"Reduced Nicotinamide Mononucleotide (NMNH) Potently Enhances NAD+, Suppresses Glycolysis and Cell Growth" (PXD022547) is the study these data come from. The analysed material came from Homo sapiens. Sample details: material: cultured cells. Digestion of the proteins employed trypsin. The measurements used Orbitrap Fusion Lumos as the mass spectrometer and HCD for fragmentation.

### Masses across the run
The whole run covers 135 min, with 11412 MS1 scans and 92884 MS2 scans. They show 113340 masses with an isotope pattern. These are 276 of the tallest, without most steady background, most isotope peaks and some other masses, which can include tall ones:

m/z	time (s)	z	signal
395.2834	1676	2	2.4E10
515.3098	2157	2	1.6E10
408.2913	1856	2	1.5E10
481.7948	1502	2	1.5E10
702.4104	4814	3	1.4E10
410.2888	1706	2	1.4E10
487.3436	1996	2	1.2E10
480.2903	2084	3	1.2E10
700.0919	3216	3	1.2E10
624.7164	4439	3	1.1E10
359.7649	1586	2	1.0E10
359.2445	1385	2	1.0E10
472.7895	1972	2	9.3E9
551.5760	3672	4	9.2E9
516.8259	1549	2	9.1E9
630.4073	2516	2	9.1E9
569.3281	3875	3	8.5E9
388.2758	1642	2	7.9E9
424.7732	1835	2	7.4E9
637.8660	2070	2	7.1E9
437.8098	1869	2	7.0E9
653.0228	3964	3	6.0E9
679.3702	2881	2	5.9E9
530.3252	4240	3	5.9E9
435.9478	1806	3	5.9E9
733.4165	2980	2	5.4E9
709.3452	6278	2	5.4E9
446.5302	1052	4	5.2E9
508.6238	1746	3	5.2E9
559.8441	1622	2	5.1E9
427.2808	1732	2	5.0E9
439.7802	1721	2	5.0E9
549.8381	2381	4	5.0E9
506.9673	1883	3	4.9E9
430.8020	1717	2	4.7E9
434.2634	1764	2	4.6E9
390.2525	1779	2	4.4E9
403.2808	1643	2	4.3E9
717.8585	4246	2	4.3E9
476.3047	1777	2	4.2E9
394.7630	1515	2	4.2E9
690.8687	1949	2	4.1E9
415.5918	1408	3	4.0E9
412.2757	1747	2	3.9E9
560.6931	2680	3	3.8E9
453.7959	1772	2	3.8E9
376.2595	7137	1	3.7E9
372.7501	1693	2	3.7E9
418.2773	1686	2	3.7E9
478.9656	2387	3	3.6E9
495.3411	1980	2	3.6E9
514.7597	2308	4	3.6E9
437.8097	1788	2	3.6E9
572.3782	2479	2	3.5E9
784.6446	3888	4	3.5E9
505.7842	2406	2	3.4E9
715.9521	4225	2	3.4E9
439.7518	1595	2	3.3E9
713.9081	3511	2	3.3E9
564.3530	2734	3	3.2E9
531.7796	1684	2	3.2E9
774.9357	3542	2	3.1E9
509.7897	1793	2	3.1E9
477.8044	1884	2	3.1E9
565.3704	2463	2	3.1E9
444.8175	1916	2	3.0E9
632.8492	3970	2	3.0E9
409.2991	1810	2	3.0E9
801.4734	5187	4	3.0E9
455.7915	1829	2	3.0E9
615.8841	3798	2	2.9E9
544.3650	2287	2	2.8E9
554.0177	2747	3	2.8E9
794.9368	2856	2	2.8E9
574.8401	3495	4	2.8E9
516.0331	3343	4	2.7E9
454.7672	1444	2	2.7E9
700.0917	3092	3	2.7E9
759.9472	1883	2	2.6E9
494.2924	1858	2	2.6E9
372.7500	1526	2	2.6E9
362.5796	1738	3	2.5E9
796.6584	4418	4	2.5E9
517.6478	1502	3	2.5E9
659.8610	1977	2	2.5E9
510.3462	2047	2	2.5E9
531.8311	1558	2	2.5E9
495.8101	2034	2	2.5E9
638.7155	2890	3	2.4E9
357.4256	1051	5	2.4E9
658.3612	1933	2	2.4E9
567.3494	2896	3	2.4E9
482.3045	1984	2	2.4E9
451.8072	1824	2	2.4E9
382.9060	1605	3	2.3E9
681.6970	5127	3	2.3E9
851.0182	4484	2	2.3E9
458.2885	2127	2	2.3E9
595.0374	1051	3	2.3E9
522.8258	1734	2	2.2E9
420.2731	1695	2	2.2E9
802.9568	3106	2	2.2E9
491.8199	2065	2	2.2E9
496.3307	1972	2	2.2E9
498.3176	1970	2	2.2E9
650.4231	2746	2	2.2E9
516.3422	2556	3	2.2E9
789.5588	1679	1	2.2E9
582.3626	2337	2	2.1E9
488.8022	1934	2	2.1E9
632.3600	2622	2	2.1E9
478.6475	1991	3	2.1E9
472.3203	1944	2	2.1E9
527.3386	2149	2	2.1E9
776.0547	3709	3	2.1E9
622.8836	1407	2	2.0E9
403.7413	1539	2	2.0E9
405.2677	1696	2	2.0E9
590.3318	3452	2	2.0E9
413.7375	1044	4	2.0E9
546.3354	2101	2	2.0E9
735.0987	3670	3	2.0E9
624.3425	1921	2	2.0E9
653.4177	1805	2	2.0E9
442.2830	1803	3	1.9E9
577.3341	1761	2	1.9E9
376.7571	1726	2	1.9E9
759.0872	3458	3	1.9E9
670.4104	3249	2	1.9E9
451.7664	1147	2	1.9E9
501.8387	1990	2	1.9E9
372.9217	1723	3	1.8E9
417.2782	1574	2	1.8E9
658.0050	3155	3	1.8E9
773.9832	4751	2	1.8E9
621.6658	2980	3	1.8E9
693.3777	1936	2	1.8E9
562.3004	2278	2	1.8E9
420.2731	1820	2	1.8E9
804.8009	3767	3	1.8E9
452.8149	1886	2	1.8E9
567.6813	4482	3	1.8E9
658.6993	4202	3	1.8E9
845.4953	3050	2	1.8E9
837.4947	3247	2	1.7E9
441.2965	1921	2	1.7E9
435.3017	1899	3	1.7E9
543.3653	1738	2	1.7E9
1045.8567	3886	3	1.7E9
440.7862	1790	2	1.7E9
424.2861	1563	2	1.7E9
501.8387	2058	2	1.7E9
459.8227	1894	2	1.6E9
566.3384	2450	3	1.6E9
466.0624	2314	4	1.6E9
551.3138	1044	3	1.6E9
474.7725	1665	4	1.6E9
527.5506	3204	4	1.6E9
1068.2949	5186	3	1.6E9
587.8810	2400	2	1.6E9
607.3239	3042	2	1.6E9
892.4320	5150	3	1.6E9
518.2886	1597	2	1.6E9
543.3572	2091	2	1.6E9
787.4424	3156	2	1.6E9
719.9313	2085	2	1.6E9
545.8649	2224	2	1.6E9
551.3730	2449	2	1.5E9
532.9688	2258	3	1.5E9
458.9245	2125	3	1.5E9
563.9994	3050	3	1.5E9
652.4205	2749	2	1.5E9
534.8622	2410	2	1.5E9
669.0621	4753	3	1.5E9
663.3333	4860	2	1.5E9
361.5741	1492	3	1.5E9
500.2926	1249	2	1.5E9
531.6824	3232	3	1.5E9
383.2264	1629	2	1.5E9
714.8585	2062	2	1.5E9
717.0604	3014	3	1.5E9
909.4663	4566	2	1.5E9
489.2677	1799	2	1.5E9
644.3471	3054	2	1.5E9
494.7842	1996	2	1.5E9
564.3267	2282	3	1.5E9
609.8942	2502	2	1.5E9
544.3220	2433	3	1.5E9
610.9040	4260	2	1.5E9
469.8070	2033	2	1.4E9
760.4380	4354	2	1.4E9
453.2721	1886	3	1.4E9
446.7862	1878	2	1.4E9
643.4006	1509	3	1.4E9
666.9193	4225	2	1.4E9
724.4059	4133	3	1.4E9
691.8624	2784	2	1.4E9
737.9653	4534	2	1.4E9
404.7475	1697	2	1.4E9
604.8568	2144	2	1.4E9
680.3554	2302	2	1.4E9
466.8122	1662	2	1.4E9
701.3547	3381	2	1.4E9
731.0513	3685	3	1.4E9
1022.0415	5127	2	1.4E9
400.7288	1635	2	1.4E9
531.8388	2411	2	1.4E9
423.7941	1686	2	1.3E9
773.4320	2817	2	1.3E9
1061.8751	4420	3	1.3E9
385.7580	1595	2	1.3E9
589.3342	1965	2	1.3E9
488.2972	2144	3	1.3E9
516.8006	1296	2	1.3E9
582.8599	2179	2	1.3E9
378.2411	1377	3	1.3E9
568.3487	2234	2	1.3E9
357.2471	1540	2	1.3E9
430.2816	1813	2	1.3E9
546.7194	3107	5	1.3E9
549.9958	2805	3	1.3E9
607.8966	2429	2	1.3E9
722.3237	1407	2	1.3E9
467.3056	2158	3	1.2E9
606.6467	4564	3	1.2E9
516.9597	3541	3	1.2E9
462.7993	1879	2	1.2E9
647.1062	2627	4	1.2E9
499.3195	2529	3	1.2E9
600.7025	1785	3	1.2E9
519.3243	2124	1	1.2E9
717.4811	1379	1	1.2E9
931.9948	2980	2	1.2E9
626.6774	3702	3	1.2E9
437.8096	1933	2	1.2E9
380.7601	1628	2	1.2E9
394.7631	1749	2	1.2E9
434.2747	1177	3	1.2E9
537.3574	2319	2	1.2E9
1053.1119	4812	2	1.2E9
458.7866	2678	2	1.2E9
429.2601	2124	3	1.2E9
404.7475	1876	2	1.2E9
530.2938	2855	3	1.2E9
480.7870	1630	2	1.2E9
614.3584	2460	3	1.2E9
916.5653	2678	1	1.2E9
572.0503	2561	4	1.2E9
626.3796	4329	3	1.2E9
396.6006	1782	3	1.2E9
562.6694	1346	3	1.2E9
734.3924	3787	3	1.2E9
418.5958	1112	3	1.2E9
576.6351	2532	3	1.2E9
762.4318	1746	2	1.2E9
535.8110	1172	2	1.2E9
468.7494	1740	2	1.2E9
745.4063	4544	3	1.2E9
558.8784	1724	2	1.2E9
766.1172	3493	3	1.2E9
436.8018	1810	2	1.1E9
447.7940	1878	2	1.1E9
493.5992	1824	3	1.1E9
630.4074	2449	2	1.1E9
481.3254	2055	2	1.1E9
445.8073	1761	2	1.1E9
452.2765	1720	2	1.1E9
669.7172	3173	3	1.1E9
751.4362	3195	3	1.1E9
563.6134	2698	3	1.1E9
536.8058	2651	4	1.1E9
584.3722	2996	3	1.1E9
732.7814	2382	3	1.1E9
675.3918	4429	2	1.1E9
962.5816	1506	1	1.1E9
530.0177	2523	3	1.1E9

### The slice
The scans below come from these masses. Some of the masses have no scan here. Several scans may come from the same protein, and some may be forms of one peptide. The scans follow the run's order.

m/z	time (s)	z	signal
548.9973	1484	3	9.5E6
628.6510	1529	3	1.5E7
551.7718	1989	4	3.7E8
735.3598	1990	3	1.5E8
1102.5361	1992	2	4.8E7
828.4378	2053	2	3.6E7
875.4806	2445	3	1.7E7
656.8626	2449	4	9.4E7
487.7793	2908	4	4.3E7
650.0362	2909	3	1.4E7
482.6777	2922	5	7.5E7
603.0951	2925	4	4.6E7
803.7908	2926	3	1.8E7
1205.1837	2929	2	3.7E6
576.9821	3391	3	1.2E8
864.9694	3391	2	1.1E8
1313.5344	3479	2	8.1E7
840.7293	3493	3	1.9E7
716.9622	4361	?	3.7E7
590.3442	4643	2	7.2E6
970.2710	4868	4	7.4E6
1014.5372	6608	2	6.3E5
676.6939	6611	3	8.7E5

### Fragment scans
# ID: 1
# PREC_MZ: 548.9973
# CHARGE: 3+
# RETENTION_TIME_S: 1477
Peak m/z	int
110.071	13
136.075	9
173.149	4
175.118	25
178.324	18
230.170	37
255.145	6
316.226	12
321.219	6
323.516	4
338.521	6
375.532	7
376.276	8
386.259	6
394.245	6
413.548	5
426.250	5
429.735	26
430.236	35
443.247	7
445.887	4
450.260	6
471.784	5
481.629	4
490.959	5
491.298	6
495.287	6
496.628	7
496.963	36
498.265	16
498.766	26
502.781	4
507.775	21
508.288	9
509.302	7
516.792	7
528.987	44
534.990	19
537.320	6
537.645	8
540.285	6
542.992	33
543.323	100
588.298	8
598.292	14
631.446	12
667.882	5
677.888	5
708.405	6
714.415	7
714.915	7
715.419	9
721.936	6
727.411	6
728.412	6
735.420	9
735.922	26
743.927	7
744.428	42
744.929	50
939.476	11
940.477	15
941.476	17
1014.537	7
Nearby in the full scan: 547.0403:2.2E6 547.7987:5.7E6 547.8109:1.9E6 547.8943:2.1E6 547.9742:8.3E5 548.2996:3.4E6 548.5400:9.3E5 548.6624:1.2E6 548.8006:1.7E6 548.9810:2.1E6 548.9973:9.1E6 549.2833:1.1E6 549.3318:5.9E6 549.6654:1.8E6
First choice: [TMT6plex]-GVVREEN[Deamidated]K[TMT6plex]VR
P(correct): 95%
Protein: Mitotic interactor and substrate of PLK1 (MISP, Q8IVT2)
Assigned peaks: 175.118 is y1; 230.170 is intact tag; 316.226 is y3²⁺; 321.219 is b4²⁺; 386.259 is b2; 450.260 is b6²⁺; 498.766 is b7-H2O²⁺; 502.781 is y6²⁺; 507.775 is b7²⁺; 542.992 is precursor-H2O³⁺; 543.323 is precursor-NH3³⁺; 631.446 is y3; 677.888 is b8-NH3²⁺; 1014.537 is b7

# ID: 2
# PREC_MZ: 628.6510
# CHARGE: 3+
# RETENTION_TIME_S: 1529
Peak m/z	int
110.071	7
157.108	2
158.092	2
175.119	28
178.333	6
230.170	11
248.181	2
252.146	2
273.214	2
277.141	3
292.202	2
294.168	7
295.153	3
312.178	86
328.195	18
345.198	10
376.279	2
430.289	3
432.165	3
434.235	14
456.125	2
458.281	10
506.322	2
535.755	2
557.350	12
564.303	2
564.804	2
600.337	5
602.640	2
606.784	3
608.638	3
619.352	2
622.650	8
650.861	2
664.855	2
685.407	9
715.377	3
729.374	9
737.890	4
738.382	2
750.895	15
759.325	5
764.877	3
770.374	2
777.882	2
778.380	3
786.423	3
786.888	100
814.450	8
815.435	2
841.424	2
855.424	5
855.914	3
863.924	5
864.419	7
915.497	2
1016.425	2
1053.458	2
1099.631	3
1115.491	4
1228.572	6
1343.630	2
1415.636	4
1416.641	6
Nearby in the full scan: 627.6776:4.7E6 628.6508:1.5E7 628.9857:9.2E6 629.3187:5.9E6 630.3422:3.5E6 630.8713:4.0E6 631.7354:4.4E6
First choice: [TMT6plex]-DIVQETQREEDHR
P(correct): 99%
Protein: Mitotic interactor and substrate of PLK1 (MISP, Q8IVT2)
Assigned peaks: 110.071 is Imm-H; 157.108 is y1-H2O; 158.092 is y1-NH3; 175.119 is y1; 230.170 is intact tag; 294.168 is y2-H2O; 295.153 is y2-NH3; 312.178 is y2; 345.198 is b1; 430.289 is a2; 458.281 is b2; 535.755 is y8²⁺; 557.350 is b3; 600.337 is b8²⁺; 622.650 is precursor-H2O³⁺; 664.855 is b9²⁺; 685.407 is b4; 729.374 is b10²⁺; 770.374 is y12²⁺; 777.882 is b11-H2O²⁺; 778.380 is b11-NH3²⁺; 786.888 is b11²⁺; 814.450 is b5; 855.424 is b12²⁺; 915.497 is b6

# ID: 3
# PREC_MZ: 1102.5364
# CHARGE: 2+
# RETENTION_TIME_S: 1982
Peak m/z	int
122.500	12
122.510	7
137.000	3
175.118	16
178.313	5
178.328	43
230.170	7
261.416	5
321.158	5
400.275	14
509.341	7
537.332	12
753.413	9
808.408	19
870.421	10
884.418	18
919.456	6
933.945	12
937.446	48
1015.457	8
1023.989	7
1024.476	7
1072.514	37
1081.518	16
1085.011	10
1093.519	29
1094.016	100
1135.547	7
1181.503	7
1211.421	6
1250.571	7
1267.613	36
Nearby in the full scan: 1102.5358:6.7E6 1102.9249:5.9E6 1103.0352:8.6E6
First choice: [TMT6plex]-GLHSENREDEGWQVYR
P(correct): 99%
Protein: Mitotic interactor and substrate of PLK1 (MISP, Q8IVT2)
Assigned peaks: 175.118 is y1; 230.170 is intact tag; 321.158 is y2-NH3; 400.275 is b2; 509.341 is a3; 537.332 is b3; 753.413 is b5; 808.408 is y6; 884.418 is b13²⁺; 933.945 is b14²⁺; 937.446 is y7; 1093.519 is precursor-H2O²⁺; 1094.016 is precursor-NH3²⁺; 1135.547 is b8-NH3; 1181.503 is y9; 1267.613 is b9

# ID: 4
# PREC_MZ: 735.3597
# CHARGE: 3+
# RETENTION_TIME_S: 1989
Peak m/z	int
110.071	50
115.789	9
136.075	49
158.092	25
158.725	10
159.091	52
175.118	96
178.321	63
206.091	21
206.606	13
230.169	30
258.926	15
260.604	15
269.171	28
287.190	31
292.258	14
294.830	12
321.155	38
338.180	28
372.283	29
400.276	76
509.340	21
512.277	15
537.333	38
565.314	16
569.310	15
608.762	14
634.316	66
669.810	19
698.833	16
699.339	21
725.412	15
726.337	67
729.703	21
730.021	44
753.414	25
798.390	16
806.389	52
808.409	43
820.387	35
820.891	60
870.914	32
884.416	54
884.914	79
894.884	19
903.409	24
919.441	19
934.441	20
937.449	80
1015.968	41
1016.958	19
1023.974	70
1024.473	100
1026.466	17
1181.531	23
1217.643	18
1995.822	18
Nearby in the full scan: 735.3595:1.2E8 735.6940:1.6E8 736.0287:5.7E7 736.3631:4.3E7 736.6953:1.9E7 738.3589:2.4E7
Same neutral mass as scan 3, in a different charge state and at about the same time. Recurring here: that scan's b2, b3, b5, b13²⁺, y1, y6 and y7.
First choice: [TMT6plex]-GLHSENREDEGWQVYR
P(correct): 99%
Protein: Mitotic interactor and substrate of PLK1 (MISP, Q8IVT2)
Assigned peaks: 110.071 is Imm-H; 136.075 is Imm-Y; 158.092 is y1-NH3; 159.091 is Imm-W; 175.118 is y1; 230.169 is intact tag; 269.171 is b3²⁺; 287.190 is b1; 321.155 is y2-NH3; 338.180 is y2; 372.283 is a2; 400.276 is b2; 509.340 is a3; 512.277 is b7²⁺; 537.333 is b3; 565.314 is y4; 634.316 is b9²⁺; 698.833 is b10²⁺; 699.339 is b10²⁺ 13C; 725.412 is a5; 726.337 is y11²⁺; 753.414 is b5; 808.409 is y6; 820.387 is b12²⁺; 820.891 is b12²⁺ 13C; 884.416 is b13²⁺; 884.914 is b13²⁺ 13C; 919.441 is y7-H2O; 937.449 is y7; 1181.531 is y9

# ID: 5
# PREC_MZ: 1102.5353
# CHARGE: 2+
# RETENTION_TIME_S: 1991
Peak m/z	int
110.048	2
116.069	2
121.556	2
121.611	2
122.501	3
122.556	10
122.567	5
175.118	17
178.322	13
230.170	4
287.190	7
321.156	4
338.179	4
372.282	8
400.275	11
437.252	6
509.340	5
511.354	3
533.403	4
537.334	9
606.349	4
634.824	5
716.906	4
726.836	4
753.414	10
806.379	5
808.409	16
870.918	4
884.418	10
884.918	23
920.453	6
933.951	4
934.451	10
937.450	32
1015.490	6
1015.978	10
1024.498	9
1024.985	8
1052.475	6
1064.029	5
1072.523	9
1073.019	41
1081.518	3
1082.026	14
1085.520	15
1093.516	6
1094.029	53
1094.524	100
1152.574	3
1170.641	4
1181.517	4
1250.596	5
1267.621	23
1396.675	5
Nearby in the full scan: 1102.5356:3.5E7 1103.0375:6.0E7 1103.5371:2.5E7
Same neutral mass as scan 4, in a different charge state and at about the same time. Shared peaks include that scan's b3, b5, b13²⁺, y1, y2, y6, y7 and y9.
First choice: [TMT6plex]-GLHSENREDEGWQVYR
P(correct): 99%
Protein: Mitotic interactor and substrate of PLK1 (MISP, Q8IVT2)
Assigned peaks: 175.118 is y1; 230.170 is intact tag; 287.190 is b1; 321.156 is y2-NH3; 338.179 is y2; 372.282 is a2; 400.275 is b2; 437.252 is y3; 509.340 is a3; 537.334 is b3; 606.349 is b4-H2O; 753.414 is b5; 808.409 is y6; 884.418 is b13²⁺; 933.951 is b14²⁺; 937.450 is y7; 1015.490 is b15²⁺; 1052.475 is y8; 1093.516 is precursor-H2O²⁺; 1094.029 is precursor-NH3²⁺; 1094.524 is precursor-NH3²⁺ 13C; 1152.574 is b8; 1181.517 is y9; 1250.596 is b9-NH3; 1267.621 is b9; 1396.675 is b10

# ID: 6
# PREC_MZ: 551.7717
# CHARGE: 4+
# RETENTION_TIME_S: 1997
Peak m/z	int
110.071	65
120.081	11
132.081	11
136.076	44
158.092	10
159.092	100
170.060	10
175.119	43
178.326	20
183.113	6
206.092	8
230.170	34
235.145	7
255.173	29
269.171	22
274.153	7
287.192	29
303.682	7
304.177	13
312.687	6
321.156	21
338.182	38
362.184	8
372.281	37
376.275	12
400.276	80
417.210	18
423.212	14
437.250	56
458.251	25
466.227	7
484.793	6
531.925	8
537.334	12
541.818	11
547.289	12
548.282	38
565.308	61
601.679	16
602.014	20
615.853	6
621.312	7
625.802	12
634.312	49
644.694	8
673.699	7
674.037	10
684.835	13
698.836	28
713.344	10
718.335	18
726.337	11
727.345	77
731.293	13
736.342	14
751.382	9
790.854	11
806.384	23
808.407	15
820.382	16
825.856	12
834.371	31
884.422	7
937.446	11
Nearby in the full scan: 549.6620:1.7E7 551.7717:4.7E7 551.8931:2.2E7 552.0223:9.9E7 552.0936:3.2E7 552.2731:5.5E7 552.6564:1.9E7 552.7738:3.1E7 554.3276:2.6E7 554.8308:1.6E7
Same neutral mass as scan 4, in a different charge state and at about the same time. Shared peaks include scan 4's b12²⁺, b13²⁺, y1, y2, y4, y6, y7 and y11²⁺.
First choice: [TMT6plex]-GLHSENREDEGWQVYR
P(correct): 99%
Protein: Mitotic interactor and substrate of PLK1 (MISP, Q8IVT2)
Assigned peaks: 110.071 is Imm-H; 136.076 is Imm-Y; 158.092 is y1-NH3; 159.092 is Imm-W; 175.119 is y1; 230.170 is intact tag; 269.171 is b3²⁺; 287.192 is b1; 303.682 is b4-H2O²⁺; 312.687 is b4²⁺; 321.156 is y2-NH3; 338.182 is y2; 372.281 is a2; 400.276 is b2; 423.212 is b9³⁺; 437.250 is y3; 466.227 is b10³⁺; 537.334 is b3; 548.282 is y4-NH3; 565.308 is y4; 625.802 is b9-NH3²⁺; 634.312 is b9²⁺; 698.836 is b10²⁺; 718.335 is b11-H2O²⁺; 726.337 is y11²⁺; 727.345 is b11²⁺; 751.382 is y5; 790.854 is y12²⁺; 808.407 is y6; 820.382 is b12²⁺; 825.856 is y13-NH3²⁺; 834.371 is y13²⁺; 884.422 is b13²⁺; 937.446 is y7

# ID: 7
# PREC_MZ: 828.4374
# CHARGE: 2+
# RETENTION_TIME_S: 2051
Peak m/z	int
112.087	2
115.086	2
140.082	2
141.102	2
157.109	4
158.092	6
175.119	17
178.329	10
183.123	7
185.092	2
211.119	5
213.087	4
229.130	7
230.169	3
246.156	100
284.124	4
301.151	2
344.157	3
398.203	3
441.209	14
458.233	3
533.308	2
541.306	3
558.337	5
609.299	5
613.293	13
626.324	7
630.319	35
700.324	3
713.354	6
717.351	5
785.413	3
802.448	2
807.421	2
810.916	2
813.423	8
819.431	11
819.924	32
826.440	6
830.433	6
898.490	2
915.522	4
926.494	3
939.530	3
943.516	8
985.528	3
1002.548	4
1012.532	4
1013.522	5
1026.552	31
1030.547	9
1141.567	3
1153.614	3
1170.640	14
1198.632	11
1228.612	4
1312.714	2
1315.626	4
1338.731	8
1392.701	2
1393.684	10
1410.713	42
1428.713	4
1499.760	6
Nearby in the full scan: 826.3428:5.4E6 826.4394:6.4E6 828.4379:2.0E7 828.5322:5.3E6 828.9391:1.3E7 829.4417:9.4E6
First choice: RALSSDSILSPAPDAR
P(correct): 99%
Protein: Mitotic interactor and substrate of PLK1 (MISP, Q8IVT2)
Assigned peaks: 112.087 is Imm-R-NH3; 157.109 is y1-H2O; 158.092 is y1-NH3; 175.119 is y1; 185.092 is int SP; 211.119 is b2-NH3; 213.087 is int PD; 229.130 is y2-NH3; 246.156 is y2; 284.124 is int APD; 344.157 is y3-NH3; 441.209 is y4-NH3; 458.233 is y4; 609.299 is y6-NH3; 613.293 is b6-NH3; 626.324 is y6; 630.319 is b6; 700.324 is b7-NH3; 713.354 is y7; 717.351 is b7; 819.431 is precursor-H2O²⁺; 819.924 is precursor-NH3²⁺; 826.440 is y8; 830.433 is b8; 915.522 is a9; 926.494 is b9-NH3; 939.530 is y9; 943.516 is b9; 1002.548 is a10; 1012.532 is b10-H2O; 1013.522 is b10-NH3; 1026.552 is y10; 1030.547 is b10; 1141.567 is y11; 1170.640 is a12; 1198.632 is b12; 1228.612 is y12; 1315.626 is y13; 1392.701 is b14-H2O; 1393.684 is b14-NH3; 1410.713 is b14; 1428.713 is y14; 1499.760 is y15

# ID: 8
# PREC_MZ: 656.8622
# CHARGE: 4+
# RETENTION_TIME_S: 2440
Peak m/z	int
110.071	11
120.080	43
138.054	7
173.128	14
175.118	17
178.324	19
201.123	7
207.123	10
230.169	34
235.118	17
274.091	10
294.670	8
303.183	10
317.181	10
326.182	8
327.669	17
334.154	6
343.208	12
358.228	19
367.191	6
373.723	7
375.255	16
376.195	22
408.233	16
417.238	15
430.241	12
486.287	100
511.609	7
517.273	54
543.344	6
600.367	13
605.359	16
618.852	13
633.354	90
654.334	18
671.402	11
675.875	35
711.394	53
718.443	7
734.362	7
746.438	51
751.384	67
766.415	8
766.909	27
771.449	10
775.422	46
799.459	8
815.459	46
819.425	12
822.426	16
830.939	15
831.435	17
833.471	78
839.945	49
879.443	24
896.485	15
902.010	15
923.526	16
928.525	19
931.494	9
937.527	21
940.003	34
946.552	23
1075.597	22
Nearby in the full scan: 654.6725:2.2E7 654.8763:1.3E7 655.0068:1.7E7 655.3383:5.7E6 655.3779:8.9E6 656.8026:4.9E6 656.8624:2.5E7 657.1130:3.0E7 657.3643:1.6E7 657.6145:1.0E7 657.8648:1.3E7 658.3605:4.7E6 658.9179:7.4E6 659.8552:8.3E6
First choice: [TMT6plex]-QQFLSLEQANK[TMT6plex]GAPHSSPAR
P(correct): 99%
Protein: Mitotic interactor and substrate of PLK1 (MISP, Q8IVT2)
Assigned peaks: 110.071 is Imm-H; 120.080 is Imm-F; 173.128 is int LS-CO; 175.118 is y1; 201.123 is int LS; 207.123 is int PH-CO; 230.169 is intact tag; 235.118 is int PH; 326.182 is y3-NH3; 327.669 is y6²⁺; 343.208 is y3; 358.228 is b1; 367.191 is y7-H2O²⁺; 376.195 is y7²⁺; 430.241 is y4; 486.287 is b2; 517.273 is y5; 543.344 is int ANK[TMT6plex]; 600.367 is int ANK[TMT6plex]G; 605.359 is a3; 618.852 is y10²⁺; 633.354 is b3; 654.334 is y6; 671.402 is int QANK[TMT6plex]; 675.875 is y11²⁺; 711.394 is y12²⁺; 718.443 is a4; 734.362 is y7-NH3; 746.438 is b4; 751.384 is y7; 766.415 is y13-H2O²⁺; 766.909 is y13-NH3²⁺; 775.422 is y13²⁺; 815.459 is b5-H2O; 822.426 is y8; 830.939 is y14-H2O²⁺; 831.435 is y14-NH3²⁺; 833.471 is b5; 839.945 is y14²⁺; 879.443 is y9; 896.485 is y15²⁺; 902.010 is b12²⁺; 928.525 is b13-H2O²⁺; 931.494 is y16-NH3²⁺; 937.527 is b13²⁺; 940.003 is y16²⁺; 946.552 is b6; 1075.597 is b7

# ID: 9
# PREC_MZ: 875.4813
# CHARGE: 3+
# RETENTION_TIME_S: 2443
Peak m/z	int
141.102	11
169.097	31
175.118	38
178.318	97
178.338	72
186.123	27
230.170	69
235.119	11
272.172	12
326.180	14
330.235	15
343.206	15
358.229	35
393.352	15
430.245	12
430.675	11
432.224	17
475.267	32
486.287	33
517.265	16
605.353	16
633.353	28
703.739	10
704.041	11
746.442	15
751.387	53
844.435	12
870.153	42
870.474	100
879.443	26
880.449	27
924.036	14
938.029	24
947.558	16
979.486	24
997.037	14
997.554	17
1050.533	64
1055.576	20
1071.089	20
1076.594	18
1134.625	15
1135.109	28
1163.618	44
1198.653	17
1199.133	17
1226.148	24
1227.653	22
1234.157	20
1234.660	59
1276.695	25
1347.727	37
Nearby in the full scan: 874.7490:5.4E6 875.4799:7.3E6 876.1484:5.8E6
The same neutral mass as scan 8, in a different charge state and at about the same time. Shared peaks include scan 8's b3, b4, y1, y3, y4, y5, y7 and y9.
First choice: [TMT6plex]-QQFLSLEQANK[TMT6plex]GAPHSSPAR
P(correct): 99%
Protein: Mitotic interactor and substrate of PLK1 (MISP, Q8IVT2)
Assigned peaks: 175.118 is y1; 230.170 is intact tag; 326.180 is y3-NH3; 330.235 is a1; 343.206 is y3; 358.229 is b1; 430.245 is y4; 486.287 is b2; 517.265 is y5; 605.353 is a3; 633.353 is b3; 746.442 is b4; 751.387 is y7; 879.443 is y9; 880.449 is y9 13C

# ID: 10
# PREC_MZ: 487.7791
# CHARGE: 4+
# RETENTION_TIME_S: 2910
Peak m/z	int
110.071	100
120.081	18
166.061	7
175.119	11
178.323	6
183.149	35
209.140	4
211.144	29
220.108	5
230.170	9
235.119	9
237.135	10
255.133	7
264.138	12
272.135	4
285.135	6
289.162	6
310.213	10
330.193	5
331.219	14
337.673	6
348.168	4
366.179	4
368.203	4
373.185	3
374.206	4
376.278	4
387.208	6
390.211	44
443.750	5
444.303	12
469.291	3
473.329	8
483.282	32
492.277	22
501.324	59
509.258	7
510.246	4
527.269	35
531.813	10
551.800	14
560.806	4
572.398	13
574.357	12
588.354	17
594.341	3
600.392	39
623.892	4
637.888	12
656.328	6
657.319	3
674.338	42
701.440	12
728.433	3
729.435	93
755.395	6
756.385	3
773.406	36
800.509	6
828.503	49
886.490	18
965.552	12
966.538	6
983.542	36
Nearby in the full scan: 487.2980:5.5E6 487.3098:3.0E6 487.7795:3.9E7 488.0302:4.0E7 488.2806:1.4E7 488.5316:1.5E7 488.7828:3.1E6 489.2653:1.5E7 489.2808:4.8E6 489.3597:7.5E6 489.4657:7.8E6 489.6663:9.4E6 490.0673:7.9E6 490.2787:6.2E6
First choice: [TMT6plex]-TLGVEVHPLVFHTNR
P(correct): 99%
Protein: GTP-binding nuclear protein Ran (RAN, P62826)
Assigned peaks: 110.071 is Imm-H; 120.081 is Imm-F; 175.119 is y1; 183.149 is int PL-CO; 209.140 is int VH-CO; 211.144 is int PL; 230.170 is intact tag; 235.119 is int HP; 237.135 is int VH; 255.133 is y4-H2O²⁺; 264.138 is y4²⁺; 272.135 is y2-NH3; 285.135 is int FH; 289.162 is y2; 310.213 is int PLV; 331.219 is b1; 337.673 is y5²⁺; 348.168 is int EVH-H2O; 366.179 is int EVH; 373.185 is y3-NH3; 374.206 is y9³⁺; 387.208 is y6²⁺; 390.211 is y3; 443.750 is y7²⁺; 444.303 is b2; 473.329 is a3; 483.282 is b7²⁺; 492.277 is y8²⁺; 501.324 is b3; 509.258 is y4-H2O; 510.246 is y4-NH3; 527.269 is y4; 531.813 is b8²⁺; 551.800 is y9-H2O²⁺; 560.806 is y9²⁺; 572.398 is a4; 588.354 is b9²⁺; 594.341 is int PLVFH; 600.392 is b4; 637.888 is b10²⁺; 656.328 is y5-H2O; 674.338 is y5; 701.440 is a5; 729.435 is b5; 755.395 is y6-H2O; 756.385 is y6-NH3; 773.406 is y6; 800.509 is a6; 828.503 is b6; 886.490 is y7; 983.542 is y8

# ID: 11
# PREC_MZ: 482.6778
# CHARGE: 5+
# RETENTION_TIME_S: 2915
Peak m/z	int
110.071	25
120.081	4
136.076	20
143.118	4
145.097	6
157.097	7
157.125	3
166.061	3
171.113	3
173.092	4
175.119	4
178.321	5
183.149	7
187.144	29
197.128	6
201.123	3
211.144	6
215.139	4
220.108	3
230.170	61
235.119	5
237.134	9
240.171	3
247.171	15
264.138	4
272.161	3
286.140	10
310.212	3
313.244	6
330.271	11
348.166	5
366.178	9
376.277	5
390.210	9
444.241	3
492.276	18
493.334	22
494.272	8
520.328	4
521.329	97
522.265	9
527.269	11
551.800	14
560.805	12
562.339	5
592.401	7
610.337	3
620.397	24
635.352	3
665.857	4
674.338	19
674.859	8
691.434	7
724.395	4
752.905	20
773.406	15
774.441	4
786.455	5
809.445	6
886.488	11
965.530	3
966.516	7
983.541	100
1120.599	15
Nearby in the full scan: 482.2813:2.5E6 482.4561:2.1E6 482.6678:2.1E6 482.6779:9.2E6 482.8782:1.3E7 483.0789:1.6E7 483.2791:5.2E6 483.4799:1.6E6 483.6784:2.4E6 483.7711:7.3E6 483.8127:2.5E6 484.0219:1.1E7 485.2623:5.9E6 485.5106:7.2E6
Relative to scan 10, the neutral mass is about 461.27 Da heavier. The peaks in common include that scan's y4, y4²⁺, y5, y6, y7, y8, y8²⁺ and y9²⁺.
First choice: K[TMT6plex]YVATLGVEVHPLVFHTNR
P(correct): 99%
Protein: GTP-binding nuclear protein Ran (RAN, P62826)
Assigned peaks: 110.071 is Imm-H; 120.081 is Imm-F; 136.076 is Imm-Y; 143.118 is int VA-CO; 145.097 is int AT-CO; 157.097 is int GV; 171.113 is int VA; 173.092 is int AT; 175.119 is y1; 183.149 is int PL-CO; 187.144 is int TL-CO; 197.128 is int TL-H2O; 211.144 is int PL; 215.139 is int TL; 230.170 is intact tag; 235.119 is int HP; 237.134 is int VH; 264.138 is y4²⁺; 272.161 is int VAT; 286.140 is int GVE; 310.212 is int PLV; 330.271 is a1; 348.166 is int EVH-H2O; 366.178 is int EVH; 390.210 is y3; 492.276 is y8²⁺; 493.334 is a2; 521.329 is b2; 527.269 is y4; 551.800 is y9-H2O²⁺; 560.805 is y9²⁺; 592.401 is a3; 610.337 is y10²⁺; 620.397 is b3; 665.857 is y11-H2O²⁺; 674.338 is y5; 674.859 is y11²⁺; 691.434 is b4; 724.395 is y12²⁺; 752.905 is y13²⁺; 773.406 is y6; 809.445 is y14²⁺; 886.488 is y7; 965.530 is y8-H2O; 966.516 is y8-NH3; 983.541 is y8; 1120.599 is y9

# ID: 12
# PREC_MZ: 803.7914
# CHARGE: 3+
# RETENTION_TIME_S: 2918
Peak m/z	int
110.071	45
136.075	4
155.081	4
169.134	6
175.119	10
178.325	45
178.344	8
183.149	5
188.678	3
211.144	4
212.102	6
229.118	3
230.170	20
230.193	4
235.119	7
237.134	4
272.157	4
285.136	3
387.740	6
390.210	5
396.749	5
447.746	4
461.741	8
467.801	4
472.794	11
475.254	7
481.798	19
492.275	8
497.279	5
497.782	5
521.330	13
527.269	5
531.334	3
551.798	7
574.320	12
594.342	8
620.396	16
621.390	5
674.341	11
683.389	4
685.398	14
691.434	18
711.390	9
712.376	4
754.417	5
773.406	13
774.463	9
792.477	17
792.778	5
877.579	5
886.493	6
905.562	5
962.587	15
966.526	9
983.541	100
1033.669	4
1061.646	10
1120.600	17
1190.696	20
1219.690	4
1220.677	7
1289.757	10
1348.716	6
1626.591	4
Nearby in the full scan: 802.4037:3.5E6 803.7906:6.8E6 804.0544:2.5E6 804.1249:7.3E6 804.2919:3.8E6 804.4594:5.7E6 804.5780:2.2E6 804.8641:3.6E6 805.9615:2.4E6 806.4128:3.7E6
The same neutral mass as scan 11, at another charge and at about the same time. Recurring here: that scan's y3, y4, y5, y6, y7, y8, y8²⁺ and y9.
First choice: K[TMT6plex]YVATLGVEVHPLVFHTNR
P(correct): 95%
Protein: GTP-binding nuclear protein Ran (RAN, P62826)
Assigned peaks: 110.071 is Imm-H; 136.075 is Imm-Y; 175.119 is y1; 183.149 is int PL-CO; 211.144 is int PL; 229.118 is int VE; 230.170 is intact tag; 235.119 is int HP; 237.134 is int VH; 285.136 is int FH; 387.740 is b5-H2O²⁺; 390.210 is y3; 396.749 is b5²⁺; 472.794 is b7-H2O²⁺; 481.798 is b7²⁺; 492.275 is y8²⁺; 521.330 is b2; 527.269 is y4; 531.334 is b8²⁺; 551.798 is y9-H2O²⁺; 594.342 is int PLVFH; 620.396 is b3; 674.341 is y5; 691.434 is b4; 773.406 is y6; 774.463 is b5-H2O; 792.477 is b5; 886.493 is y7; 905.562 is b6; 962.587 is b7; 966.526 is y8-NH3; 983.541 is y8; 1061.646 is b8; 1120.600 is y9; 1190.696 is b9; 1289.757 is b10; 1348.716 is y11

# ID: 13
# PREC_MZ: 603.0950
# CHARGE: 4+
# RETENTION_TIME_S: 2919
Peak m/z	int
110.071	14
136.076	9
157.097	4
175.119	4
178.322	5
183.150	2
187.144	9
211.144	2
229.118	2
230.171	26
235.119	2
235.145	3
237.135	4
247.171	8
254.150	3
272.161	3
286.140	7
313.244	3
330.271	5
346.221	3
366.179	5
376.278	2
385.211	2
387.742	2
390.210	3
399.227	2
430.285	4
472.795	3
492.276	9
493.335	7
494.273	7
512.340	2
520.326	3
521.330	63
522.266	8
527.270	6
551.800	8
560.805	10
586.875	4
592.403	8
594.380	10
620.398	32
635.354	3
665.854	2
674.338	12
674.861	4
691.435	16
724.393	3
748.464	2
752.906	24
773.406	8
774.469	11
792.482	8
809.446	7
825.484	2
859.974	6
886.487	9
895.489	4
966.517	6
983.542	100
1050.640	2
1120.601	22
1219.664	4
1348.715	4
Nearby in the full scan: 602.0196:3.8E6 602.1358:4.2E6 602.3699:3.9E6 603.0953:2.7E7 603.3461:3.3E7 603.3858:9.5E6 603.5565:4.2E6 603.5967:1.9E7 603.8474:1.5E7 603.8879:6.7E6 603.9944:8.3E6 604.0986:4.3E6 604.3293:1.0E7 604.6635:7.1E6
Same neutral mass as scan 12, in a different charge state and at about the same time. Shared peaks include scan 12's y4, y5, y6, y7, y8, y8²⁺, y9 and y11.
First choice: K[TMT6plex]YVATLGVEVHPLVFHTNR
P(correct): 99%
Protein: GTP-binding nuclear protein Ran (RAN, P62826)
Assigned peaks: 110.071 is Imm-H; 136.076 is Imm-Y; 157.097 is int GV; 175.119 is y1; 183.150 is int PL-CO; 211.144 is int PL; 229.118 is int VE; 230.171 is intact tag; 235.119 is int HP; 237.135 is int VH; 254.150 is int VAT-H2O; 272.161 is int VAT; 286.140 is int GVE; 330.271 is a1; 346.221 is b4²⁺; 366.179 is int EVH; 385.211 is int GVEV; 387.742 is b5-H2O²⁺; 390.210 is y3; 399.227 is int LGVE; 472.795 is b7-H2O²⁺; 492.276 is y8²⁺; 493.335 is a2; 521.330 is b2; 527.270 is y4; 551.800 is y9-H2O²⁺; 560.805 is y9²⁺; 592.403 is a3; 620.398 is b3; 665.854 is y11-H2O²⁺; 674.338 is y5; 674.861 is y11²⁺; 691.435 is b4; 724.393 is y12²⁺; 752.906 is y13²⁺; 773.406 is y6; 774.469 is b5-H2O; 792.482 is b5; 809.446 is y14²⁺; 859.974 is y15²⁺; 886.487 is y7; 895.489 is y16²⁺; 966.517 is y8-NH3; 983.542 is y8; 1120.601 is y9; 1219.664 is y10; 1348.715 is y11

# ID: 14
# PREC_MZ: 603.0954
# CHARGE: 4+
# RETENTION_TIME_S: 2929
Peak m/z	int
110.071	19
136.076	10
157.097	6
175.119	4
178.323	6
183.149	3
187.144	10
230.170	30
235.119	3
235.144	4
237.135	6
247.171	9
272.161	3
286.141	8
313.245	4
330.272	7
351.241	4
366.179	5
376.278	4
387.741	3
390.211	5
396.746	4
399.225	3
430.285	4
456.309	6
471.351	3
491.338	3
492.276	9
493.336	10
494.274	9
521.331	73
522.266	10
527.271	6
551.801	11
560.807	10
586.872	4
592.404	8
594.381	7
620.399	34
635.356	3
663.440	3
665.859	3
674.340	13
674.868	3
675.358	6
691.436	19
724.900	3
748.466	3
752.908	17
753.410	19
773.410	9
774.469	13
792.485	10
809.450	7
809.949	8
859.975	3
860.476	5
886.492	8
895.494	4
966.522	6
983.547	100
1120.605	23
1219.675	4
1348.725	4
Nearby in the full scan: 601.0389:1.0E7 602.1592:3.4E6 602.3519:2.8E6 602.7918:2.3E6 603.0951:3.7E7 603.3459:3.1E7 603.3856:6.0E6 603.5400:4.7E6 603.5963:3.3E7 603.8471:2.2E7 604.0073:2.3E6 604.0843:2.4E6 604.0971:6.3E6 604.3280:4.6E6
Same neutral mass as scan 11, in a different charge state and at about the same time. The peaks in common include that scan's y7, y8, y8²⁺, y9, y9²⁺, y11²⁺, y13²⁺ and y14²⁺.
First choice: K[TMT6plex]YVATLGVEVHPLVFHTNR
P(correct): 99%
Protein: GTP-binding nuclear protein Ran (RAN, P62826)
Assigned peaks: 110.071 is Imm-H; 136.076 is Imm-Y; 157.097 is int GV; 175.119 is y1; 230.170 is intact tag; 235.119 is int HP; 237.135 is int VH; 272.161 is int VAT; 286.141 is int GVE; 330.272 is a1; 366.179 is int EVH; 387.741 is b5-H2O²⁺; 390.211 is y3; 396.746 is b5²⁺; 399.225 is int LGVE; 492.276 is y8²⁺; 493.336 is a2; 521.331 is b2; 527.271 is y4; 551.801 is y9-H2O²⁺; 560.807 is y9²⁺; 592.404 is a3; 620.399 is b3; 663.440 is a4; 665.859 is y11-H2O²⁺; 674.340 is y5; 674.868 is y11²⁺; 691.436 is b4; 752.908 is y13²⁺; 753.410 is y13²⁺ 13C; 773.410 is y6; 774.469 is b5-H2O; 792.485 is b5; 809.450 is y14²⁺; 809.949 is y14²⁺ 13C; 859.975 is y15²⁺; 860.476 is y15²⁺ 13C; 886.492 is y7; 895.494 is y16²⁺; 966.522 is y8-NH3; 983.547 is y8; 1120.605 is y9; 1219.675 is y10; 1348.725 is y11

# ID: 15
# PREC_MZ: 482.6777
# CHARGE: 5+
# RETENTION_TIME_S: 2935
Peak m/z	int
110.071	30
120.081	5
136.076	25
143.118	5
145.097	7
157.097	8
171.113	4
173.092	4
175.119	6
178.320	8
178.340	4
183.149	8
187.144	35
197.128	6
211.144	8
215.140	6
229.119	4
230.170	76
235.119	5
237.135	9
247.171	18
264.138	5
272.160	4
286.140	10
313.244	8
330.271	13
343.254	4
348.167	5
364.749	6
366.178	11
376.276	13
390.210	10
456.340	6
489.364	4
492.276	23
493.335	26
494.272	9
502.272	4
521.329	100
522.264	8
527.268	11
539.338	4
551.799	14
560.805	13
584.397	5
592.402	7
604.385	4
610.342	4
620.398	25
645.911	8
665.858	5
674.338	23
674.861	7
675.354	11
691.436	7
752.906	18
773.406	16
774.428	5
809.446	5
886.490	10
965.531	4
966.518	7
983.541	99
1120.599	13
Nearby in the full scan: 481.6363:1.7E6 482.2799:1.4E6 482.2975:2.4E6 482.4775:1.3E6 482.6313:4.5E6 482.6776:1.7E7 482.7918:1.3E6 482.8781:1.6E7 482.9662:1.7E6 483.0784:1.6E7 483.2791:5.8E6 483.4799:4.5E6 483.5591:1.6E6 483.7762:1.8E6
Same neutral mass as scan 12, at another charge and at about the same time. Shared peaks include scan 12's y3, y4, y5, y6, y7, y8, y8²⁺ and y9.
First choice: K[TMT6plex]YVATLGVEVHPLVFHTNR
P(correct): 99%
Protein: GTP-binding nuclear protein Ran (RAN, P62826)
Assigned peaks: 110.071 is Imm-H; 120.081 is Imm-F; 136.076 is Imm-Y; 143.118 is int VA-CO; 145.097 is int AT-CO; 157.097 is int GV; 171.113 is int VA; 173.092 is int AT; 175.119 is y1; 183.149 is int PL-CO; 187.144 is int TL-CO; 197.128 is int TL-H2O; 211.144 is int PL; 215.140 is int TL; 229.119 is int VE; 230.170 is intact tag; 235.119 is int HP; 237.135 is int VH; 264.138 is y4²⁺; 272.160 is int VAT; 286.140 is int GVE; 330.271 is a1; 348.167 is int EVH-H2O; 366.178 is int EVH; 390.210 is y3; 492.276 is y8²⁺; 493.335 is a2; 502.272 is y13³⁺; 521.329 is b2; 527.268 is y4; 551.799 is y9-H2O²⁺; 560.805 is y9²⁺; 592.402 is a3; 610.342 is y10²⁺; 620.398 is b3; 665.858 is y11-H2O²⁺; 674.338 is y5; 674.861 is y11²⁺; 691.436 is b4; 752.906 is y13²⁺; 773.406 is y6; 809.446 is y14²⁺; 886.490 is y7; 965.531 is y8-H2O; 966.518 is y8-NH3; 983.541 is y8; 1120.599 is y9

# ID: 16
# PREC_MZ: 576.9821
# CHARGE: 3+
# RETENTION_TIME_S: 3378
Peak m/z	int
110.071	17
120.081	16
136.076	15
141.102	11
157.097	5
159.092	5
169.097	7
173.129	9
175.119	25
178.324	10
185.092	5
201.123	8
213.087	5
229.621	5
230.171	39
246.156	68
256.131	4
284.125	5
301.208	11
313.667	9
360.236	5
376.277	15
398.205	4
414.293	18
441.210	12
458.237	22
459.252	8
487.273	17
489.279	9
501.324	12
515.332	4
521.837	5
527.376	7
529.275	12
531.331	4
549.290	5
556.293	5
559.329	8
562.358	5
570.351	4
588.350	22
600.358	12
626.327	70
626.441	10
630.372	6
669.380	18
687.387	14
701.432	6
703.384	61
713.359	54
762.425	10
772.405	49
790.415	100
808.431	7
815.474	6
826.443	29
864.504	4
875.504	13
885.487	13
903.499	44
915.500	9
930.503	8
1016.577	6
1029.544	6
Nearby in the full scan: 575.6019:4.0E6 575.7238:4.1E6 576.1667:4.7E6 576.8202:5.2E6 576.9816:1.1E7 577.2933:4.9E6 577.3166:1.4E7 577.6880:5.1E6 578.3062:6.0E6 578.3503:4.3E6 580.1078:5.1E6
Relative to scan 7, the neutral mass is about 73.06 Da heavier. Shared peaks include scan 7's y1, y2, y4, y6, y7 and y8. Shifted by that mass: that scan's b6 to 703.384 (b5 here), b7 to 790.415 (b6 here), b8 to 903.499 (b7 here), b9 to 1016.577 (b8 here).
First choice: [TMT6plex]-ALSSDSILSPAPDAR
P(correct): 99%
Protein: Mitotic interactor and substrate of PLK1 (MISP, Q8IVT2)
Assigned peaks: 141.102 is int PA-CO; 157.097 is int SP-CO; 169.097 is int PA; 173.129 is int LS-CO; 175.119 is y1; 185.092 is int SP; 201.123 is int LS; 213.087 is int PD; 229.621 is y4²⁺; 230.171 is intact tag; 246.156 is y2; 256.131 is int SPA; 284.125 is int APD; 301.208 is b1; 313.667 is y6²⁺; 414.293 is b2; 441.210 is y4-NH3; 458.237 is y4; 501.324 is b3; 529.275 is y5; 570.351 is b4-H2O; 626.327 is y6; 703.384 is b5; 713.359 is y7; 762.425 is a6; 772.405 is b6-H2O; 790.415 is b6; 808.431 is y8-H2O; 826.443 is y8; 875.504 is a7; 885.487 is b7-H2O; 903.499 is b7; 1016.577 is b8

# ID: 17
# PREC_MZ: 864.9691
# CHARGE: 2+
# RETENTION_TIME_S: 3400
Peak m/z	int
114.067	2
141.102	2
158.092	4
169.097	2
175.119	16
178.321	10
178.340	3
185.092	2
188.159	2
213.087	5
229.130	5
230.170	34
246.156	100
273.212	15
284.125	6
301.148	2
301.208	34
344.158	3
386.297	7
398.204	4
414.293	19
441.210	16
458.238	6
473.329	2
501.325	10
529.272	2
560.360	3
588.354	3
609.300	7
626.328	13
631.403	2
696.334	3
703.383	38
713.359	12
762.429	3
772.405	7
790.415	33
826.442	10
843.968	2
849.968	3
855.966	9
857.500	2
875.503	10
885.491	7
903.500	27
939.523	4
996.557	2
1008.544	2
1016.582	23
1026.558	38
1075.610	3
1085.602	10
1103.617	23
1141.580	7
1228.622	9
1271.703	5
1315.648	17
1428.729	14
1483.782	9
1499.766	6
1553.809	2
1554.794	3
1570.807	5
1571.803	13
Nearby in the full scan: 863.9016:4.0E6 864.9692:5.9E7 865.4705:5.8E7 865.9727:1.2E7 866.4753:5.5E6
The same neutral mass as scan 16, in a different charge state and at about the same time. The peaks in common include that scan's b8, y1, y2, y4, y5, y6, y7 and y8.
First choice: [TMT6plex]-ALSSDSILSPAPDAR
P(correct): 99%
Protein: Mitotic interactor and substrate of PLK1 (MISP, Q8IVT2)
Assigned peaks: 141.102 is int PA-CO; 158.092 is y1-NH3; 169.097 is int PA; 175.119 is y1; 185.092 is int SP; 213.087 is int PD; 229.130 is y2-NH3; 230.170 is intact tag; 246.156 is y2; 273.212 is a1; 284.125 is int APD; 301.208 is b1; 344.158 is y3-NH3; 386.297 is a2; 414.293 is b2; 441.210 is y4-NH3; 458.238 is y4; 473.329 is a3; 501.325 is b3; 529.272 is y5; 560.360 is a4; 588.354 is b4; 609.300 is y6-NH3; 626.328 is y6; 696.334 is y7-NH3; 703.383 is b5; 713.359 is y7; 772.405 is b6-H2O; 790.415 is b6; 826.442 is y8; 855.966 is precursor-H2O²⁺; 875.503 is a7; 885.491 is b7-H2O; 903.500 is b7; 939.523 is y9; 1008.544 is y10-H2O; 1016.582 is b8; 1026.558 is y10; 1085.602 is b9-H2O; 1103.617 is b9; 1141.580 is y11; 1228.622 is y12; 1271.703 is b11; 1315.648 is y13; 1428.729 is y14; 1483.782 is b13

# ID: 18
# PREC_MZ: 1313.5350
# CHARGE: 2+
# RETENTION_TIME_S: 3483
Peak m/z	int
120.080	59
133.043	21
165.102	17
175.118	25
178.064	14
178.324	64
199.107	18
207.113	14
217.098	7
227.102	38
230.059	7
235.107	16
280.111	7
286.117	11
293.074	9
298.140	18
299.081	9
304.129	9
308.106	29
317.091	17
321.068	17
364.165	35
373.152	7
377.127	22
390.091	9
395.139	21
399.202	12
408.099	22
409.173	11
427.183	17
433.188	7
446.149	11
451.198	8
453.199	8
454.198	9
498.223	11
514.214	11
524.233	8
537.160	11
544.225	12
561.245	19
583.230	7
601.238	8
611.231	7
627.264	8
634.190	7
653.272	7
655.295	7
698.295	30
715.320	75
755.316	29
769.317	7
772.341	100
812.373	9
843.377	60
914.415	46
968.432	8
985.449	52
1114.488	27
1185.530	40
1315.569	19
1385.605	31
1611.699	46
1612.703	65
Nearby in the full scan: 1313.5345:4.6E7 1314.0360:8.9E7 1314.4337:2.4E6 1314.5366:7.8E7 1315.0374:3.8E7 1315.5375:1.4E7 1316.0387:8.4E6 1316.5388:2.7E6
First choice: not identified

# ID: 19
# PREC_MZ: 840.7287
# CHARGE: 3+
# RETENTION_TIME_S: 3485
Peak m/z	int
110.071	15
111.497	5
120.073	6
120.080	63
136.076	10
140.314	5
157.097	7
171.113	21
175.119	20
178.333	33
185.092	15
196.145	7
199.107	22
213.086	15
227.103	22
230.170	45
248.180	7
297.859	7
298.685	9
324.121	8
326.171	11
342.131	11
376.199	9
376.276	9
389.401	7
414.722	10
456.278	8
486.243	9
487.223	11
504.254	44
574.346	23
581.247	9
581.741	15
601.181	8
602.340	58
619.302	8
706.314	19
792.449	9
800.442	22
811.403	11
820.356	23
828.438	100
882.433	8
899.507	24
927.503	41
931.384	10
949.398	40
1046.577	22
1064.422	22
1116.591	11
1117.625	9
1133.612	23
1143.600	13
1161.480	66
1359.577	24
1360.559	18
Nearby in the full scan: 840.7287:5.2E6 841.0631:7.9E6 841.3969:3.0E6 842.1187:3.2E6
First choice: RNALFPEVFSPTPDENSDQNSR
P(correct): 99%
Protein: Mitotic interactor and substrate of PLK1 (MISP, Q8IVT2)
Assigned peaks: 120.080 is Imm-F; 157.097 is int SP-CO; 171.113 is int PT-CO; 175.119 is y1; 185.092 is int SP; 199.107 is int PT; 213.086 is int PD; 227.103 is int PE; 324.121 is int PDE-H2O; 326.171 is int PEV; 342.131 is int PDE; 376.199 is y3; 414.722 is b7²⁺; 486.243 is y4-H2O; 487.223 is y4-NH3; 504.254 is y4; 574.346 is a5; 581.247 is y10²⁺; 602.340 is b5; 706.314 is y6; 800.442 is a7; 811.403 is b7-NH3; 820.356 is y7; 828.438 is b7; 899.507 is a8; 927.503 is b8; 931.384 is y8-H2O; 949.398 is y8; 1064.422 is y9; 1143.600 is b10-H2O; 1161.480 is y10; 1359.577 is y12

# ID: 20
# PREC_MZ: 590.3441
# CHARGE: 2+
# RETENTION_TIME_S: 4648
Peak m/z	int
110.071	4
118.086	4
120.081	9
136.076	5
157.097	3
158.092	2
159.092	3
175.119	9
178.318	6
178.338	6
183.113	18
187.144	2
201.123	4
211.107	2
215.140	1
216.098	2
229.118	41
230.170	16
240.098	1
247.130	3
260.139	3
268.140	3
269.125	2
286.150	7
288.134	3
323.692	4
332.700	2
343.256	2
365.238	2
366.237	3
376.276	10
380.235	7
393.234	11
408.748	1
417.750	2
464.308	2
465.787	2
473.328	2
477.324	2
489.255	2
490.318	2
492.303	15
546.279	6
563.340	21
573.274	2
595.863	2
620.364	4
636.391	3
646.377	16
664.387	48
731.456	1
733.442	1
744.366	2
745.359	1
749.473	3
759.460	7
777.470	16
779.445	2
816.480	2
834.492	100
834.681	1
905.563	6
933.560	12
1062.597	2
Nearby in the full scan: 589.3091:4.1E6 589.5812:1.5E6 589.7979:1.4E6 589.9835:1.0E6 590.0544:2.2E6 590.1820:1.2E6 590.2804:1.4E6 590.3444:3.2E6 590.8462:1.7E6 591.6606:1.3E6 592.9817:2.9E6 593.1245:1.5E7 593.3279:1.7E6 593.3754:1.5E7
First choice: [TMT6plex]-YVATLGVEV
P(correct): 99%
Protein: GTP-binding nuclear protein Ran (RAN, P62826)
Assigned peaks: 118.086 is y1; 136.076 is Imm-Y; 157.097 is int GV; 187.144 is int TL-CO; 215.140 is int TL; 229.118 is y2-H2O; 230.170 is intact tag; 247.130 is y2; 365.238 is a1; 393.234 is b1; 464.308 is a2; 492.303 is b2; 563.340 is b3; 636.391 is a4; 646.377 is b4-H2O; 664.387 is b4; 749.473 is a5; 759.460 is b5-H2O; 777.470 is b5; 816.480 is b6-H2O; 834.492 is b6; 905.563 is a7; 933.560 is b7; 1062.597 is b8

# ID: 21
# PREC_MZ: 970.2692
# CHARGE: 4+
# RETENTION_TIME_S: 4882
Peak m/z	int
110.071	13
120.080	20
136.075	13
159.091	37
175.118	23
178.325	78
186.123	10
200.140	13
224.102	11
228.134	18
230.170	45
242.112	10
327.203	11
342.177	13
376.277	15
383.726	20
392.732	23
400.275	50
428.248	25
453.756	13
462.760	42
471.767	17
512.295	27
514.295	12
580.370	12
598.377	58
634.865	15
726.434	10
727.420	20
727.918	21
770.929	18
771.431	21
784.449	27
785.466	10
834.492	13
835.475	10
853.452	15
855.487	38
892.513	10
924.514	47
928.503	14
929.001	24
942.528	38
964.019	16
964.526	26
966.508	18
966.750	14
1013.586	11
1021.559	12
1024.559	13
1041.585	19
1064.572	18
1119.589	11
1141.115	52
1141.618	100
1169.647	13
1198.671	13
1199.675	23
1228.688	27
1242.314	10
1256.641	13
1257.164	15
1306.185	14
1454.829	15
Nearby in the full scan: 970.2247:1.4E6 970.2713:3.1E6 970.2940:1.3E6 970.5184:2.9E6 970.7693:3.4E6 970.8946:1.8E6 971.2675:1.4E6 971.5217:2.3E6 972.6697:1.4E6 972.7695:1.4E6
First choice: [TMT6plex]-AVPTWASVQVVDDPGSLASVESPGTPK[TMT6plex]ETPIER
P(correct): 90%
Protein: Mitotic interactor and substrate of PLK1 (MISP, Q8IVT2)
Assigned peaks: 159.091 is Imm-W; 175.118 is y1; 224.102 is int PGS-H2O; 230.170 is intact tag; 242.112 is int PGS; 327.203 is int VQV; 400.275 is b2; 514.295 is y4; 580.370 is b4-H2O; 598.377 is b4; 727.420 is y11²⁺; 727.918 is y11²⁺ 13C; 770.929 is y12²⁺; 771.431 is y12²⁺ 13C; 784.449 is b5; 855.487 is b6; 924.514 is b7-H2O; 928.503 is y15²⁺; 929.001 is y15²⁺ 13C; 942.528 is b7; 964.019 is y16²⁺; 964.526 is y16²⁺ 13C; 1041.585 is b8; 1141.115 is y20²⁺; 1141.618 is y20²⁺ 13C; 1169.647 is b9

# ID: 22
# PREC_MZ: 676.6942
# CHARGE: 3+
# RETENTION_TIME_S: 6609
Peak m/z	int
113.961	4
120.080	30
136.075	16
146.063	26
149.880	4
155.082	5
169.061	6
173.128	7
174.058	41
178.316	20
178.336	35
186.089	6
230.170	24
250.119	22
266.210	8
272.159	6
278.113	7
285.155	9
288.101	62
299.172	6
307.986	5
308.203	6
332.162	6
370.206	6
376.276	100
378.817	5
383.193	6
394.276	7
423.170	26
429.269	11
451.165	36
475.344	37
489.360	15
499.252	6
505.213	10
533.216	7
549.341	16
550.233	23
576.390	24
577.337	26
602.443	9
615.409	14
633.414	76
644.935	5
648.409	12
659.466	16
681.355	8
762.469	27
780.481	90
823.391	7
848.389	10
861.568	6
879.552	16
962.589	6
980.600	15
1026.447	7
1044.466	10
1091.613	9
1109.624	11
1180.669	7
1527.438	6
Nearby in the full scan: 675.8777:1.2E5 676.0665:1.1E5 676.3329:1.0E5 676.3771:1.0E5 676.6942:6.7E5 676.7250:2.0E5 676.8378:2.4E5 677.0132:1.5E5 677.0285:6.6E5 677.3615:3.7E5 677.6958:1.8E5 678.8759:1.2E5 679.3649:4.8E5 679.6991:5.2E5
First choice: [Acetyl]-MNYVGQLAETVFGTVK[TMT6plex]
P(correct): 99%
Protein: Phosphatidate phosphatase LPIN3 (LPIN3, Q9BQK8)
Assigned peaks: 120.080 is Imm-F; 136.075 is Imm-Y; 146.063 is a1; 174.058 is b1; 186.089 is int GQ; 230.170 is intact tag; 250.119 is int NY-CO; 278.113 is int NY; 285.155 is int VGQ; 288.101 is b2; 299.172 is int GQL; 308.203 is y4-H2O²⁺; 370.206 is int GQLA; 376.276 is y1; 423.170 is a3; 451.165 is b3; 475.344 is y2; 550.233 is b4; 576.390 is y3; 615.409 is y4-H2O; 633.414 is y4; 762.469 is y5-H2O; 780.481 is y5; 879.552 is y6; 962.589 is y7-H2O; 980.600 is y7; 1180.669 is y9

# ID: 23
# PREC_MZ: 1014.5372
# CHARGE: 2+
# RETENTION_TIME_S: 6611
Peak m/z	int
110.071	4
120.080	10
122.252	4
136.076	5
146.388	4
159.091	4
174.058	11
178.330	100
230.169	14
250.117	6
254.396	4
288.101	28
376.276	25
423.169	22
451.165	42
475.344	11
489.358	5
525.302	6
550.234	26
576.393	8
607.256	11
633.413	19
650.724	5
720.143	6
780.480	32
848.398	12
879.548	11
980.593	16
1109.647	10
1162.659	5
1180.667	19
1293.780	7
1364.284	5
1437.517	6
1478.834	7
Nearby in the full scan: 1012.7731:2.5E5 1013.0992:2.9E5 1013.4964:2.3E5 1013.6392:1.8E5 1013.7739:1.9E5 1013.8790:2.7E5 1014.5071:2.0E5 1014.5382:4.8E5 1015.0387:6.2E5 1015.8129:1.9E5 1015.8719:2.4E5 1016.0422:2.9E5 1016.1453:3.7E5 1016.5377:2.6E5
Same neutral mass as scan 22, at another charge and at about the same time. Shared peaks include scan 22's y1, y2, y3, y4, y5, y6, y7 and y9.
First choice: [Acetyl]-MNYVGQLAETVFGTVK[TMT6plex]
P(correct): 99%
Protein: Phosphatidate phosphatase LPIN3 (LPIN3, Q9BQK8)
Assigned peaks: 120.080 is Imm-F; 136.076 is Imm-Y; 174.058 is b1; 230.169 is intact tag; 288.101 is b2; 376.276 is y1; 423.169 is a3; 451.165 is b3; 475.344 is y2; 550.234 is b4; 576.393 is y3; 607.256 is b5; 633.413 is y4; 780.480 is y5; 848.398 is b7; 879.548 is y6; 980.593 is y7; 1109.647 is y8; 1162.659 is y9-H2O; 1180.667 is y9; 1293.780 is y10; 1478.834 is y12

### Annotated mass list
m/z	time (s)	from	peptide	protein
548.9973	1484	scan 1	[TMT6plex]-GVVREEN[Deamidated]K[TMT6plex]VR	MISP
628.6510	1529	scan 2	[TMT6plex]-DIVQETQREEDHR	MISP
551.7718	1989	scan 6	[TMT6plex]-GLHSENREDEGWQVYR	MISP
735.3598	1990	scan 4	[TMT6plex]-GLHSENREDEGWQVYR	MISP
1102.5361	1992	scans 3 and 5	[TMT6plex]-GLHSENREDEGWQVYR	MISP
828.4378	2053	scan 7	RALSSDSILSPAPDAR	MISP
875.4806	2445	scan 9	[TMT6plex]-QQFLSLEQANK[TMT6plex]GAPHSSPAR	MISP
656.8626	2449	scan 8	[TMT6plex]-QQFLSLEQANK[TMT6plex]GAPHSSPAR	MISP
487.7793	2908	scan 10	[TMT6plex]-TLGVEVHPLVFHTNR	RAN
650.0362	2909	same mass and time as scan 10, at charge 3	[TMT6plex]-TLGVEVHPLVFHTNR	RAN
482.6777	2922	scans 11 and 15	K[TMT6plex]YVATLGVEVHPLVFHTNR	RAN
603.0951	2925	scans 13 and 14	K[TMT6plex]YVATLGVEVHPLVFHTNR	RAN
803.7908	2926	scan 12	K[TMT6plex]YVATLGVEVHPLVFHTNR	RAN
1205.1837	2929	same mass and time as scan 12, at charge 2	K[TMT6plex]YVATLGVEVHPLVFHTNR	RAN
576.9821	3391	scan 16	[TMT6plex]-ALSSDSILSPAPDAR	MISP
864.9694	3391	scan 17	[TMT6plex]-ALSSDSILSPAPDAR	MISP
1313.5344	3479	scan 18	unknown	-
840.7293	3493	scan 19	RNALFPEVFSPTPDENSDQNSR	MISP
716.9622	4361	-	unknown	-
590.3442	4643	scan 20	[TMT6plex]-YVATLGVEV	RAN
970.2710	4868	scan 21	[TMT6plex]-AVPTWASVQVVDDPGSLASVESPGTPK[TMT6plex]ETPIER	MISP
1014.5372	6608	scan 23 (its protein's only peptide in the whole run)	[Acetyl]-MNYVGQLAETVFGTVK[TMT6plex]	LPIN3 (rests on one peptide)
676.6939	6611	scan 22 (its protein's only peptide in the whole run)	[Acetyl]-MNYVGQLAETVFGTVK[TMT6plex]	LPIN3 (rests on one peptide)

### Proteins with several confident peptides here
- Scans 1, 2, 3, 4, 5, 6, 7, 8, 9, 16, 17, 19 and 21: 8 peptides of Mitotic interactor and substrate of PLK1 (MISP, Q8IVT2). These scans cover residues 81-96, 198-217, 253-295, 354-366, 391-406 and 566-587 of its 679 residues.
- Scans 10, 11, 12, 13, 14, 15 and 20: 3 peptides of GTP-binding nuclear protein Ran (RAN, P62826). These scans cover residues 38-56 of its 216 residues.